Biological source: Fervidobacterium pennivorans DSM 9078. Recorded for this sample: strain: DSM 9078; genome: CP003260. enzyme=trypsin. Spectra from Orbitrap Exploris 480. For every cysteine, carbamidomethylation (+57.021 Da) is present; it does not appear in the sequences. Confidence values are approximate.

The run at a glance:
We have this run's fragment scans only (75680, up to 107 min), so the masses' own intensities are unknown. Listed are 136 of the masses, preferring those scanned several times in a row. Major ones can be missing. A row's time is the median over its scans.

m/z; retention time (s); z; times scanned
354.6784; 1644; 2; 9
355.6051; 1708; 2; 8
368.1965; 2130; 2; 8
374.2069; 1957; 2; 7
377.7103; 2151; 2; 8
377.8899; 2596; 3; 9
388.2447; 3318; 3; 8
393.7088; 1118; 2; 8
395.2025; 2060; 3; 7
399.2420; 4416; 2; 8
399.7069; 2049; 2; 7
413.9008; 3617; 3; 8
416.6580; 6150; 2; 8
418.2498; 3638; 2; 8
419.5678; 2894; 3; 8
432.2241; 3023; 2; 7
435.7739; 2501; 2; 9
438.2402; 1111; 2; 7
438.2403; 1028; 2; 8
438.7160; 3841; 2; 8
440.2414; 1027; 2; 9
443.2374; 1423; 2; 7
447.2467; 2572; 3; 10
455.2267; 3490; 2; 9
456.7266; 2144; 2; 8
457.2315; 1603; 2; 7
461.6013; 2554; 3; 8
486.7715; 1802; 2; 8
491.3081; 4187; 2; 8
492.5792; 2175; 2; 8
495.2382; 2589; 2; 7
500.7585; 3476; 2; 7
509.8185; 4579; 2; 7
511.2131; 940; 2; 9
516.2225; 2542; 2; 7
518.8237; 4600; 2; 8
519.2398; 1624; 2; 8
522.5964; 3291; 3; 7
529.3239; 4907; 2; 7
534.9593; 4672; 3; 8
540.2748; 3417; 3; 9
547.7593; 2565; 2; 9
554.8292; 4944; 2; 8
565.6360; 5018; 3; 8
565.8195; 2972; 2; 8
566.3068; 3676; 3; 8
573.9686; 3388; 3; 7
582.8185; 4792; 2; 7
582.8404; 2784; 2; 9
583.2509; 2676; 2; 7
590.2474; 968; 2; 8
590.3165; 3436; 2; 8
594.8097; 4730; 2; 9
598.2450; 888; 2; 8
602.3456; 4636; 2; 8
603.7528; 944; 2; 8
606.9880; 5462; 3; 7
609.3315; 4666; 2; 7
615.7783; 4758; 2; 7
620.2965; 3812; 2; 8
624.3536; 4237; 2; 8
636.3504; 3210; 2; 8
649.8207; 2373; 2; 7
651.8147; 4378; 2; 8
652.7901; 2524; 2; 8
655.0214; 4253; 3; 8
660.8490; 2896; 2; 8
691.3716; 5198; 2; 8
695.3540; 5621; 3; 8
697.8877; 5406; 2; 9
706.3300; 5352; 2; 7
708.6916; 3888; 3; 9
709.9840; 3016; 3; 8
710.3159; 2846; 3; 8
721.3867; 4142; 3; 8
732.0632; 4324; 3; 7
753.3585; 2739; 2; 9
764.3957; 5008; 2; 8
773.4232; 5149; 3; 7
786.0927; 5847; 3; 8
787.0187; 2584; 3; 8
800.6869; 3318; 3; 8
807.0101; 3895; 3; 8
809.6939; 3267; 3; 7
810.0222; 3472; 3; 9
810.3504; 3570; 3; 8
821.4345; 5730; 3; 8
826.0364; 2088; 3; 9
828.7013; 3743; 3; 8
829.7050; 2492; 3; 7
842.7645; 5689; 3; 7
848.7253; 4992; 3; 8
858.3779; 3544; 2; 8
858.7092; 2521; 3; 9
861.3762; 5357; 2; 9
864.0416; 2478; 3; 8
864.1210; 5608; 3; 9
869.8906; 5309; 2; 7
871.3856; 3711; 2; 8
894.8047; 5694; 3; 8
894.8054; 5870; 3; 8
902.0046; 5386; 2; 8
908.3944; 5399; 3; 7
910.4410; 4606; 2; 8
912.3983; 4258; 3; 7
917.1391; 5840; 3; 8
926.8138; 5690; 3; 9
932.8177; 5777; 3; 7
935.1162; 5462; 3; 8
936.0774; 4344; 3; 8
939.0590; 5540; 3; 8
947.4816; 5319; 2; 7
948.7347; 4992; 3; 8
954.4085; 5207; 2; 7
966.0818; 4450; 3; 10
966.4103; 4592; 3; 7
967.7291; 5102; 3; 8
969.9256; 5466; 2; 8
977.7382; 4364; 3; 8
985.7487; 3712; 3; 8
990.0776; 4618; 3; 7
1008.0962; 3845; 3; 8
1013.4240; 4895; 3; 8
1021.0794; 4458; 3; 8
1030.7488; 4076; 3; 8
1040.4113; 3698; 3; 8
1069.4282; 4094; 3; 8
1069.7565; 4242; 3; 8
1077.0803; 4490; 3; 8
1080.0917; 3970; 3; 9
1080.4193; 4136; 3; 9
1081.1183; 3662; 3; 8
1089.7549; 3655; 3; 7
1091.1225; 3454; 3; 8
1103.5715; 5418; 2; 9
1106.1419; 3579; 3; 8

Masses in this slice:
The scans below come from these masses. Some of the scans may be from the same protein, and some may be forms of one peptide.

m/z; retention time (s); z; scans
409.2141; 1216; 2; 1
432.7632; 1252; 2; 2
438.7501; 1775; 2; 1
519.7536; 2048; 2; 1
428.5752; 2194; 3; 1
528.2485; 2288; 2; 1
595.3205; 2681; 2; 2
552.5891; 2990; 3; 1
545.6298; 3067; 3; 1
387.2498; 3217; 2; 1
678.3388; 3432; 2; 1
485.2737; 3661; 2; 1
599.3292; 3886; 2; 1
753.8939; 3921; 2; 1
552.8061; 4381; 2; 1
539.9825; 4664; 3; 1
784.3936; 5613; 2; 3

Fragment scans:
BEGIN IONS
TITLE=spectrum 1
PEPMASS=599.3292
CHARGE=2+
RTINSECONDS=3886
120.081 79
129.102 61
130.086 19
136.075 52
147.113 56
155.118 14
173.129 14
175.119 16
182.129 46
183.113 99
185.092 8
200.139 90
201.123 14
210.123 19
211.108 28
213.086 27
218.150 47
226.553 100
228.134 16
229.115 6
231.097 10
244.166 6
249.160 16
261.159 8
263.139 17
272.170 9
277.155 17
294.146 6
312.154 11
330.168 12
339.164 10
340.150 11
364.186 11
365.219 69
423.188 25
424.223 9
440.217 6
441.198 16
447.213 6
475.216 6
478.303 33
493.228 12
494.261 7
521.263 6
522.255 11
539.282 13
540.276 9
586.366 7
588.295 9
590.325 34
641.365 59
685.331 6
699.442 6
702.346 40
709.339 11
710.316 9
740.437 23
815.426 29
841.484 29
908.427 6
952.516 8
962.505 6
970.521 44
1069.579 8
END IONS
Candidate sequences:
1. QVETVYIFAK | 99%
Explained peaks:
120.081 Imm-F
129.102 y1-H2O
130.086 y1-NH3
136.075 Imm-Y
147.113 y1
200.139 a2
201.123 y2-NH3
210.123 b2-H2O
211.108 b2-NH3
213.086 internal ET-H2O
218.150 y2
228.134 b2
231.097 internal ET
249.160 internal YI-CO
261.159 internal IF
263.139 internal VY
277.155 internal YI
312.154 internal VET-H2O
330.168 internal VET
339.164 b3-H2O
340.150 b3-NH3
364.186 internal TVY
365.219 y3
424.223 internal YIF
440.217 b4-H2O
441.198 b4-NH3
478.303 y4
493.228 internal ETVY
539.282 b5-H2O
590.325 prec-H2O++
641.365 y5
702.346 b6-H2O
740.437 y6
815.426 b7-H2O
841.484 y7
952.516 y8-H2O
962.505 b8-H2O
970.521 y8
1069.579 y9

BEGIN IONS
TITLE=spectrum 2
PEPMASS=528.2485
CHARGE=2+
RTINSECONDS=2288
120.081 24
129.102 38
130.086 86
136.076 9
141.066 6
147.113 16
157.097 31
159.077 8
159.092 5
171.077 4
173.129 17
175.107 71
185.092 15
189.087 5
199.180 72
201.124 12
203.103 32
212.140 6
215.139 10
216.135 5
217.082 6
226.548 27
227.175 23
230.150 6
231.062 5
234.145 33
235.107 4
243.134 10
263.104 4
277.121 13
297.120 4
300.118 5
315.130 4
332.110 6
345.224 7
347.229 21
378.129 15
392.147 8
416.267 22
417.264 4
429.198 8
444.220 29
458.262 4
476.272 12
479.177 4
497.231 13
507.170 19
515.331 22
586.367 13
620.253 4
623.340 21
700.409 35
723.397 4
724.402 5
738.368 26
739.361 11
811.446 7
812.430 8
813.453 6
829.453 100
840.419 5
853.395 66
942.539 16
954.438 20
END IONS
Candidate sequences:
1. TTDDFELSK | 75%
2. TTDDFEISK | 25%
Explained peaks for the first candidate:
120.081 Imm-F
129.102 y1-H2O
130.086 y1-NH3
147.113 y1
175.107 a2
185.092 b2-H2O
203.103 b2
216.135 y2-H2O
234.145 y2
300.118 b3-H2O
332.110 internal TDD
347.229 y3
378.129 internal DDF
392.147 internal DFE
458.262 y4-H2O
476.272 y4
479.177 internal TDDF
507.170 internal DDFE
623.340 y5
738.368 y6
853.395 y7
954.438 y8

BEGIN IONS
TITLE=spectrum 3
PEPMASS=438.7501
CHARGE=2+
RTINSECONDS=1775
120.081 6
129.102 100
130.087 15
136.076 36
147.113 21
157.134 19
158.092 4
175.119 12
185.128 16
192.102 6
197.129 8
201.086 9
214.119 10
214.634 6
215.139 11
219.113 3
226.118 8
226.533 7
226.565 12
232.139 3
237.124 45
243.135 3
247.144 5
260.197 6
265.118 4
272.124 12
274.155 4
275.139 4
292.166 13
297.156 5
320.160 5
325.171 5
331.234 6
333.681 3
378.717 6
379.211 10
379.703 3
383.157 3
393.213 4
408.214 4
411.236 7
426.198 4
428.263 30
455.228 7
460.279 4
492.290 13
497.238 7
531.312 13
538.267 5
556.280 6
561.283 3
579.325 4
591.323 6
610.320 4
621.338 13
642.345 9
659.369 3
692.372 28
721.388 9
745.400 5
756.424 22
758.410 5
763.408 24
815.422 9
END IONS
Candidate sequences:
1. IATYPGVR | 99%
Explained peaks:
136.076 Imm-Y
157.134 a2
158.092 y1-NH3
175.119 y1
185.128 b2
214.634 y4++
411.236 y4-NH3
428.263 y4
591.323 y5
692.372 y6
745.400 y7-H2O
763.408 y7
Probable co-eluting peptide: TYKYPQAEALK, 3+, precursor 437.90. Ions: y1 147.113, y2 260.197, b2 265.118, y3 331.234, b3 393.213, y4 460.279, y5 531.312, b4 556.280, y6 659.369, y7 756.424

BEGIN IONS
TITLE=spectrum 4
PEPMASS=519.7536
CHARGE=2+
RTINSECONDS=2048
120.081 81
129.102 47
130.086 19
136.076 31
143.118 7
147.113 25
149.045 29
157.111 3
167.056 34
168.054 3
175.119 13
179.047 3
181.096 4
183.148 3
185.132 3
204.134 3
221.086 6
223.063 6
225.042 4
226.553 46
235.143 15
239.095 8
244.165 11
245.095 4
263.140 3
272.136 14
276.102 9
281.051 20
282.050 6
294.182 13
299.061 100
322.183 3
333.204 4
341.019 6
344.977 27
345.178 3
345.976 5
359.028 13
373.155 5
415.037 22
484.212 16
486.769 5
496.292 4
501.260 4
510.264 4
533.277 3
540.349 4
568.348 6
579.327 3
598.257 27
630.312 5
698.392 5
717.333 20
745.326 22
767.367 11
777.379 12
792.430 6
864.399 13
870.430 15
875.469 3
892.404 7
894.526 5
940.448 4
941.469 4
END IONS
Candidate sequences:
1. RDPDNFFK | 98%
Explained peaks:
120.081 Imm-F
129.102 y1-H2O
130.086 y1-NH3
147.113 y1
272.136 b2
294.182 y2
484.212 b4
598.257 b5
717.333 a6
745.326 b6
767.367 y6
864.399 y7-H2O
892.404 b7

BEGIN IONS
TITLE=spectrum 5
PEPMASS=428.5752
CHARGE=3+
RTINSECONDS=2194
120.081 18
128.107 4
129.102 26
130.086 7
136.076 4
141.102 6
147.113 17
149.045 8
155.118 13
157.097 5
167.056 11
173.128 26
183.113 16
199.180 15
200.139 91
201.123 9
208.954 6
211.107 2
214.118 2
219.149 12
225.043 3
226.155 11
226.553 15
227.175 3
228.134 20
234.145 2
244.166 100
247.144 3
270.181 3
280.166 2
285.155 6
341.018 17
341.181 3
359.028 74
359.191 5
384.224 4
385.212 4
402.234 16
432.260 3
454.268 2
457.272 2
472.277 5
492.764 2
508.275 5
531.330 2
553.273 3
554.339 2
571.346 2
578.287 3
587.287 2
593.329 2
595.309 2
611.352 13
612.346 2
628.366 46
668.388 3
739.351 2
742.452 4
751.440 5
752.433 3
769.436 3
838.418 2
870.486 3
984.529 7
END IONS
Candidate sequences:
1. VTVNTTHVWVK | 90%
Explained peaks:
129.102 y1-H2O
130.086 y1-NH3
147.113 y1
173.128 a2
183.113 b2-H2O
201.123 b2
432.260 y3
492.764 y8++
531.330 y4
668.388 y5
769.436 y6
870.486 y7
984.529 y8
Probable co-eluting peptide: NIGVIDPK, 2+, precursor 428.25. Ions: b2 228.134, y2 244.166, b3 285.155, y3 359.191, b4 384.224, y4 472.277, y5 571.346, y6 628.366

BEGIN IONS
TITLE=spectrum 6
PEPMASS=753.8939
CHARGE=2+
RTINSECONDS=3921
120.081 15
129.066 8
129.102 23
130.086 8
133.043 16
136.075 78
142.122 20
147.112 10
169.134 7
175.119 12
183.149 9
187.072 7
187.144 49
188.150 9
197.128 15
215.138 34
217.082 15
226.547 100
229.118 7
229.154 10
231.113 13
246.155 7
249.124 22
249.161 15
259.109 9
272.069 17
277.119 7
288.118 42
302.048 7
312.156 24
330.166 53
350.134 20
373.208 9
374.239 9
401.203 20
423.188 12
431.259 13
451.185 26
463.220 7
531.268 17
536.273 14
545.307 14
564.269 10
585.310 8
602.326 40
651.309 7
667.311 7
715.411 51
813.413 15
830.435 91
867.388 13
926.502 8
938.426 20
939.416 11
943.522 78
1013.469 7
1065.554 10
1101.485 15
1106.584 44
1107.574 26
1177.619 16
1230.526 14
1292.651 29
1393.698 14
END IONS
Candidate sequences:
1. ITDAYIDLGNGNLK | 99%
Explained peaks:
129.102 y1-H2O
130.086 y1-NH3
136.075 Imm-Y
147.112 y1
187.072 internal DA
187.144 a2
188.150 a2 M+1
197.128 b2-H2O
215.138 b2
217.082 internal TD
229.118 internal ID
288.118 internal TDA
312.156 b3-H2O
330.166 b3
350.134 internal DAY
373.208 a4
374.239 y3
401.203 b4
431.259 y4
451.185 internal TDAY
463.220 internal DAYI
536.273 a5
545.307 y5
564.269 b5
602.326 y6
715.411 y7
813.413 y8-NH3
830.435 y8
926.502 y9-NH3
943.522 y9
1106.584 y10
1177.619 y11
1292.651 y12
1393.698 y13

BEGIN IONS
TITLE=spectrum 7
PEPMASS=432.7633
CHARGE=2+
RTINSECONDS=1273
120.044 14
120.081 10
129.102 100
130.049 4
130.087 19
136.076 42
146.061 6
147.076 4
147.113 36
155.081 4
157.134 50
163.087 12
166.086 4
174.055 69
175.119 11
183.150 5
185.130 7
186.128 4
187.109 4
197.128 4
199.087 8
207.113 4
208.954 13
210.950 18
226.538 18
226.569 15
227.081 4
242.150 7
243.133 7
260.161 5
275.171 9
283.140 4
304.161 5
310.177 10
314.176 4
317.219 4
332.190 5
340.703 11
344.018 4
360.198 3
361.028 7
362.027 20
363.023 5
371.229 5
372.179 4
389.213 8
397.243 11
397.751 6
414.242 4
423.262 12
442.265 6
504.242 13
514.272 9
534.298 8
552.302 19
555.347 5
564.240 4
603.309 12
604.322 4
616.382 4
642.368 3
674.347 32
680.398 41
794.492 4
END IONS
Candidate sequences:
1. ALKELYK | 99%
Explained peaks:
129.102 y1-H2O
130.087 y1-NH3
136.076 Imm-Y
147.113 y1
157.134 a2
185.130 b2
310.177 y2
332.190 y5-NH3++
340.703 y5++
371.229 internal LKE
397.243 y6++
423.262 y3
442.265 b4
534.298 y4-H2O
552.302 y4
555.347 b5
680.398 y5

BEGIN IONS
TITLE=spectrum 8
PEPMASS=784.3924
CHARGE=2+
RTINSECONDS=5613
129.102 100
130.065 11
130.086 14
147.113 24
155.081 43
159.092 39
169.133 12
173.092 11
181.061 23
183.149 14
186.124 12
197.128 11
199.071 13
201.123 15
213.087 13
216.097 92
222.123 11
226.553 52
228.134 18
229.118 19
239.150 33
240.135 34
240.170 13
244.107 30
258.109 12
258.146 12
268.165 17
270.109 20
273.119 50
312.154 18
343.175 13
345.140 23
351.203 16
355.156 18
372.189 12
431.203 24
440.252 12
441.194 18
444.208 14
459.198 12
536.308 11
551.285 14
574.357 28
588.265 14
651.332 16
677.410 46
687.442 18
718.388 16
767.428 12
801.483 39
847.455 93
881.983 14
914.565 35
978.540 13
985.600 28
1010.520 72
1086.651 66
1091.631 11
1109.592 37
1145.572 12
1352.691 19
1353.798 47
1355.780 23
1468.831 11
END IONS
Candidate sequences: no confident match

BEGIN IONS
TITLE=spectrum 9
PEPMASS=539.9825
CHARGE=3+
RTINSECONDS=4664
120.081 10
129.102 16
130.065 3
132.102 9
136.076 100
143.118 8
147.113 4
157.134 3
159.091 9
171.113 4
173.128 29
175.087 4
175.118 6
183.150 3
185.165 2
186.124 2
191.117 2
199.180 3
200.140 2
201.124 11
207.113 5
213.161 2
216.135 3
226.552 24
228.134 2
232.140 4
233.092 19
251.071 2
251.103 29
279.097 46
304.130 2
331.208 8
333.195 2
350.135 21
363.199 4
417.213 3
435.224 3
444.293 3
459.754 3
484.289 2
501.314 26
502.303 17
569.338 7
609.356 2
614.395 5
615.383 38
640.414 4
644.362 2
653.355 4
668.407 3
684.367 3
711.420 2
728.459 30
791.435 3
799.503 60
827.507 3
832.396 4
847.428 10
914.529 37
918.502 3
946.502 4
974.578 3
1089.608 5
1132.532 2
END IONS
Candidate sequences:
1. SLISKDFVNLGIVGR | 99%
Explained peaks:
120.081 Imm-F
173.128 a2
175.118 y1
201.124 b2
232.140 y2
331.208 y3
444.293 y4
484.289 y5-NH3
501.314 y5
609.356 y11++
614.395 y6
644.362 b6
711.420 y7-NH3
791.435 b7
827.507 y8
974.578 y9
1089.608 y10

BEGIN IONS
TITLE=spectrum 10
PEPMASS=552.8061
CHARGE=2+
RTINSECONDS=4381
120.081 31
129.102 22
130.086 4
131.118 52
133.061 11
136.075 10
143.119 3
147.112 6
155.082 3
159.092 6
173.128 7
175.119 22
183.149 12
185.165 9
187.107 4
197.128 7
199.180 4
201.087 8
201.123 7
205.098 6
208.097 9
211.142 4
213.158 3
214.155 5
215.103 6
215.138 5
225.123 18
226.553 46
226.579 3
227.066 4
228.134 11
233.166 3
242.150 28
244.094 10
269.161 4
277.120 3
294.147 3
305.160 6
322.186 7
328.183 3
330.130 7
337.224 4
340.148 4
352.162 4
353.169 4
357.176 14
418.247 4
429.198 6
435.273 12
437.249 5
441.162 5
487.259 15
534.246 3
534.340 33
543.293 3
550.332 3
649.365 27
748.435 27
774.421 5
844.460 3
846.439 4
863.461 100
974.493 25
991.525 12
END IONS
Candidate sequences:
1. LQDVDVLFR | 99%
Explained peaks:
120.081 Imm-F
175.119 y1
185.165 internal VL-CO
187.107 internal DV-CO
213.158 internal VL
214.155 a2
215.103 internal DV
225.123 b2-NH3
242.150 b2
244.094 internal QD
305.160 y2-NH3
322.186 y2
330.130 internal DVD
340.148 b3-NH3
357.176 b3
418.247 y3-NH3
429.198 internal DVDV
435.273 y3
487.259 y8-H2O++
534.340 y4
649.365 y5
748.435 y6
846.439 y7-NH3
863.461 y7
974.493 y8-NH3
991.525 y8

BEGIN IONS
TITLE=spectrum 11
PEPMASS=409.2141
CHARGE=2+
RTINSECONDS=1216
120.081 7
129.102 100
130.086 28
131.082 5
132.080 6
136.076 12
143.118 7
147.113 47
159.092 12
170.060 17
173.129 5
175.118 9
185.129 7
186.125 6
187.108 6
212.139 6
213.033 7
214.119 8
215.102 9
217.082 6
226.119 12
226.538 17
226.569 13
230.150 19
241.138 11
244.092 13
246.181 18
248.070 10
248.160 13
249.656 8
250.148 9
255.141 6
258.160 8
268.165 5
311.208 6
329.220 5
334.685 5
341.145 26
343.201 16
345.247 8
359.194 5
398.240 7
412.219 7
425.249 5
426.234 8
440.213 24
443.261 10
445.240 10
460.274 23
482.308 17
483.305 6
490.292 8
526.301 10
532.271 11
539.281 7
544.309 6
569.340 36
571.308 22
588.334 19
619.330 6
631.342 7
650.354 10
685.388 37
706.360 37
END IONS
Candidate sequences:
1. WVSPNSK | 90%
Explained peaks:
129.102 y1-H2O
130.086 y1-NH3
147.113 y1
159.092 Imm-W
214.119 y4-H2O++
258.160 a2
445.240 y4
532.271 y5
631.342 y6

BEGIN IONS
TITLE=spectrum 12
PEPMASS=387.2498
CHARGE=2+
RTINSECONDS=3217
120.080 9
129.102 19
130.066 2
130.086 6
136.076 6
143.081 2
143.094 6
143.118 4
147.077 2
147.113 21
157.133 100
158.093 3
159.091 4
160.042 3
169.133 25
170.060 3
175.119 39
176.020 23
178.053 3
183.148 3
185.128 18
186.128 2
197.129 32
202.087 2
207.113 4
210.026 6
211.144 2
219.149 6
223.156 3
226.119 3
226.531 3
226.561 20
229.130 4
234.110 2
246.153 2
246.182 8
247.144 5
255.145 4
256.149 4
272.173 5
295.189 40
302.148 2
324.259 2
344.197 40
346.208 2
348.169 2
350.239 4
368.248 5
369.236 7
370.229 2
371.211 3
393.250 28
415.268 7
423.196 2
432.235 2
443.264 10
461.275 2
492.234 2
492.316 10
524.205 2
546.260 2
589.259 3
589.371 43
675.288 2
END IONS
Candidate sequences:
1. AIPVFVK | 85%
Explained peaks:
120.080 Imm-F
129.102 y1-H2O
130.086 y1-NH3
147.113 y1
157.133 a2
169.133 internal PV-CO
183.148 internal IP-CO
185.128 b2
197.129 internal PV
211.144 internal IP
219.149 internal VF-CO
246.182 y2
247.144 internal VF
295.189 y5++
344.197 internal PVF
393.250 y3
443.264 internal PVFV
492.316 y4
589.371 y5

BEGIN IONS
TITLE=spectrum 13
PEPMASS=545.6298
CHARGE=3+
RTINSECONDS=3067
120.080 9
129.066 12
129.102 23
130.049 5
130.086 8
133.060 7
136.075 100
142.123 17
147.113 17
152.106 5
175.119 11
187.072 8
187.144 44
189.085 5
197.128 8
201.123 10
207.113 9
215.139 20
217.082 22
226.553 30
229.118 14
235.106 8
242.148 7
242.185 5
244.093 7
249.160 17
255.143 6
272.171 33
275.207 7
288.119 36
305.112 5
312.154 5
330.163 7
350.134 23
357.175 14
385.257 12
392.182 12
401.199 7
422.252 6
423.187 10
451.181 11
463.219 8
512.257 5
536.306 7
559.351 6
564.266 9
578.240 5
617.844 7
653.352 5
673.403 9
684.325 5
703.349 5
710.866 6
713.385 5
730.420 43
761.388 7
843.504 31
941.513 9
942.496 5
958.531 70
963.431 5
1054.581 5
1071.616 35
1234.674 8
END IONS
Compared with scan 6, the neutral mass is about 128.09 Da heavier. Recurring here: scan 6's b2, b3, b4, b5 and y1. Moved by the same mass: that scan's y4 to 559.351 (y5 here), y5 to 673.403 (y6 here), y6 to 730.420 (y7 here), y7 to 843.504 (y8 here), y8 to 958.531 (y9 here).
Candidate sequences:
1. ITDAYIDLGNGNLKK | 99%
Explained peaks:
129.102 y1-H2O
130.086 y1-NH3
136.075 Imm-Y
147.113 y1
187.072 internal DA
187.144 a2
189.085 internal TD-CO
197.128 b2-H2O
201.123 internal ID-CO
207.113 internal AY-CO
215.139 b2
217.082 internal TD
229.118 internal ID
235.106 internal AY
242.185 internal LK
275.207 y2
288.119 internal TDA
312.154 b3-H2O
330.163 b3
350.134 internal DAY
392.182 internal YID
401.199 b4
422.252 y8++
451.181 internal TDAY
463.219 internal DAYI
536.306 y10++
559.351 y5
564.266 b5
617.844 y11++
653.352 y12++
673.403 y6
710.866 y13++
713.385 y7-NH3
730.420 y7
761.388 y14++
843.504 y8
941.513 y9-NH3
958.531 y9
1054.581 y10-NH3
1071.616 y10
1234.674 y11

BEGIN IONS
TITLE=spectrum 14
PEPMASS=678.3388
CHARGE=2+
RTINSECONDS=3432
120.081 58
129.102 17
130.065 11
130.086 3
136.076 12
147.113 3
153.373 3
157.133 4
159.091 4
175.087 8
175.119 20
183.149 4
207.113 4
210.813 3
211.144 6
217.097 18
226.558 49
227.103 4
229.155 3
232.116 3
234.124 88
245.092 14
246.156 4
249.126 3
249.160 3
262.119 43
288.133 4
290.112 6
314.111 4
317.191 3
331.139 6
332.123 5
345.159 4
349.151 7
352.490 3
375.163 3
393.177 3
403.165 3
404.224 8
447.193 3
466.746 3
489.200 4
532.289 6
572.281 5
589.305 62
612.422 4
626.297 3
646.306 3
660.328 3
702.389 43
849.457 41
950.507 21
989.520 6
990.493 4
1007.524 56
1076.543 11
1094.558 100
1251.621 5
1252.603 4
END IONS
Candidate sequences:
1. NFSGTFLGQSAAR | 99%
Explained peaks:
120.081 Imm-F
175.119 y1
234.124 a2
245.092 b2-NH3
246.156 y2
262.119 b2
317.191 y3
331.139 b3-H2O
332.123 b3-NH3
349.151 b3
393.177 internal FSGT
404.224 y4
466.746 y9-H2O++
572.281 y6-NH3
589.305 y6
702.389 y7
849.457 y8
950.507 y9
989.520 y10-H2O
990.493 y10-NH3
1007.524 y10
1076.543 y11-H2O
1094.558 y11

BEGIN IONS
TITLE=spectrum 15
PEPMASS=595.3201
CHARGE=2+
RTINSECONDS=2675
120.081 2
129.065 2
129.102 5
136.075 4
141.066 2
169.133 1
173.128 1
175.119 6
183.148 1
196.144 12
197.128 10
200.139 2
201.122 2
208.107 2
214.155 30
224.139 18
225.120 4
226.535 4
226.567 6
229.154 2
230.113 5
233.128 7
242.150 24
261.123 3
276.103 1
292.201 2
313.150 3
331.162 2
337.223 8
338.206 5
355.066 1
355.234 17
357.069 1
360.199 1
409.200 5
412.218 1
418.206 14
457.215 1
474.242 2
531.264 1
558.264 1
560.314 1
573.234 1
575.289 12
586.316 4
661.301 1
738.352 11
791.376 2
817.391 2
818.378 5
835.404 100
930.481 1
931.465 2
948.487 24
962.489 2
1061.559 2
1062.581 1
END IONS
Candidate sequences:
1. QLLPYTNNAR | 99%
Explained peaks:
136.075 Imm-Y
175.119 y1
214.155 a2
224.139 b2-H2O
225.120 b2-NH3
233.128 internal PY-CO
242.150 b2
261.123 internal PY
337.223 b3-H2O
338.206 b3-NH3
355.234 b3
360.199 y3
409.200 y7-H2O++
418.206 y7++
457.215 y4-NH3
474.242 y4
558.264 y5-NH3
575.289 y5
586.316 prec-H2O++
738.352 y6
817.391 y7-H2O
818.378 y7-NH3
835.404 y7
930.481 y8-H2O
931.465 y8-NH3
948.487 y8

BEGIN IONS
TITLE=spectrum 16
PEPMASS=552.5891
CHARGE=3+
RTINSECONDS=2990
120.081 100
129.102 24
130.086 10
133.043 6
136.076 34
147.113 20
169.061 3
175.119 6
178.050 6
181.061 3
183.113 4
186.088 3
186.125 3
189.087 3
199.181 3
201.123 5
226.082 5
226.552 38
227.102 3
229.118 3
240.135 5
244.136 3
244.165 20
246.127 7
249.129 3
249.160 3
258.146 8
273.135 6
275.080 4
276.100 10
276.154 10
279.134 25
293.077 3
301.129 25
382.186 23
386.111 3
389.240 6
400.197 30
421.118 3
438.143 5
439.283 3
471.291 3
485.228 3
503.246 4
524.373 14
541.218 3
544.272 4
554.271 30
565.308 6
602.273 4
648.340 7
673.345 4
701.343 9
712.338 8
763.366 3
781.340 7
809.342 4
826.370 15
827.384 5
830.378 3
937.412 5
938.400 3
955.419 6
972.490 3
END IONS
Candidate sequences:
1. HYVPGFENCYIEK | 99%
Explained peaks:
120.081 Imm-F
129.102 y1-H2O
130.086 y1-NH3
133.043 Imm-C(cam)
136.076 Imm-Y
147.113 y1
249.129 b4++
258.146 y2-H2O
273.135 a2
275.080 internal NC
276.154 y2
301.129 b2
382.186 b3-H2O
389.240 y3
400.197 b3
438.143 internal NCY
554.271 b5
673.345 a6
701.343 b6
712.338 y5
809.342 y6-NH3
826.370 y6
830.378 b7
937.412 y7-H2O
938.400 y7-NH3
955.419 y7

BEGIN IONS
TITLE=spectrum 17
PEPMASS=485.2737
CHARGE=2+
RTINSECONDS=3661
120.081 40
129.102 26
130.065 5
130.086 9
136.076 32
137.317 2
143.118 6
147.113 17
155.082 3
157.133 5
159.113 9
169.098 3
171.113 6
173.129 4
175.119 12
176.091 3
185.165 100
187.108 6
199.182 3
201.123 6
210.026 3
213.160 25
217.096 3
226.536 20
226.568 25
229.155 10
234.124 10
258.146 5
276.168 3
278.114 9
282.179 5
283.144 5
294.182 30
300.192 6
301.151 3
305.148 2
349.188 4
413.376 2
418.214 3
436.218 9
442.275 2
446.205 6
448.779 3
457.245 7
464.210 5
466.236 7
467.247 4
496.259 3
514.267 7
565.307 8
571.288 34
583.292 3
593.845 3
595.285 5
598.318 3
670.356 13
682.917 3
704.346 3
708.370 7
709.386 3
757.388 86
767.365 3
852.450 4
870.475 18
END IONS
Candidate sequences:
1. VLSVGGYFK | 99%
Explained peaks:
120.081 Imm-F
129.102 y1-H2O
130.086 y1-NH3
136.076 Imm-Y
147.113 y1
159.113 internal SV-CO
169.098 internal SV-H2O
173.129 internal LS-CO
185.165 a2
187.108 internal SV
201.123 internal LS
213.160 b2
276.168 y2-H2O
278.114 internal GGY
282.179 b3-H2O
294.182 y2
300.192 b3
301.151 internal SVGG
457.245 y3
496.259 y4-H2O
514.267 y4
571.288 y5
670.356 y6
757.388 y7
870.475 y8

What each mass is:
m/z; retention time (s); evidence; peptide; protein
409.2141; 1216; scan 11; WVSPNSK; FAD binding protein (H9UC81)
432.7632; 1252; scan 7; ALKELYK; FAD binding protein (H9UC81)
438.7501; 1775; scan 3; IATYPGVR; FAD binding protein (H9UC81)
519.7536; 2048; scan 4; RDPDNFFK; FAD binding protein (H9UC81)
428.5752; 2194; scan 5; VTVNTTHVWVK; FAD binding protein (H9UC81)
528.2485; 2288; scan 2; TTDDFELSK (I or L uncertain); FAD binding protein (H9UC81)
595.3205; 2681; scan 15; QLLPYTNNAR; Mpv17 / PMP22 family (H9UAX9)
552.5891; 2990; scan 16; HYVPGFENCYIEK; FAD binding protein (H9UC81)
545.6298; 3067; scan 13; ITDAYIDLGNGNLKK; Mpv17 / PMP22 family (H9UAX9)
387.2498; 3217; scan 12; AIPVFVK; FAD binding protein (H9UC81)
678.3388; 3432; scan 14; NFSGTFLGQSAAR; FAD binding protein (H9UC81)
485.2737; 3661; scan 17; VLSVGGYFK; FAD binding protein (H9UC81)
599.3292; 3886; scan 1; QVETVYIFAK; FAD binding protein (H9UC81)
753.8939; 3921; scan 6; ITDAYIDLGNGNLK; Mpv17 / PMP22 family (H9UAX9)
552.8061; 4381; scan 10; LQDVDVLFR; FAD binding protein (H9UC81)
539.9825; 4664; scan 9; SLISKDFVNLGIVGR; FAD binding protein (H9UC81)
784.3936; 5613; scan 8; unknown; -

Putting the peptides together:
- Scans 1, 2, 3, 4, 5, 7, 9, 10, 11, 12, 14, 16 and 17: 13 peptides of FAD binding protein (Ferpe_1015, H9UC81). These scans cover residues 97-112, 194-217, 245-302 and 365-392 of its 430 residues.
- Scans 6, 13 and 15: 3 peptides of Mpv17 / PMP22 family (Ferpe_0534, H9UAX9). These scans cover residues 115-124 and 150-164 of its 238 residues.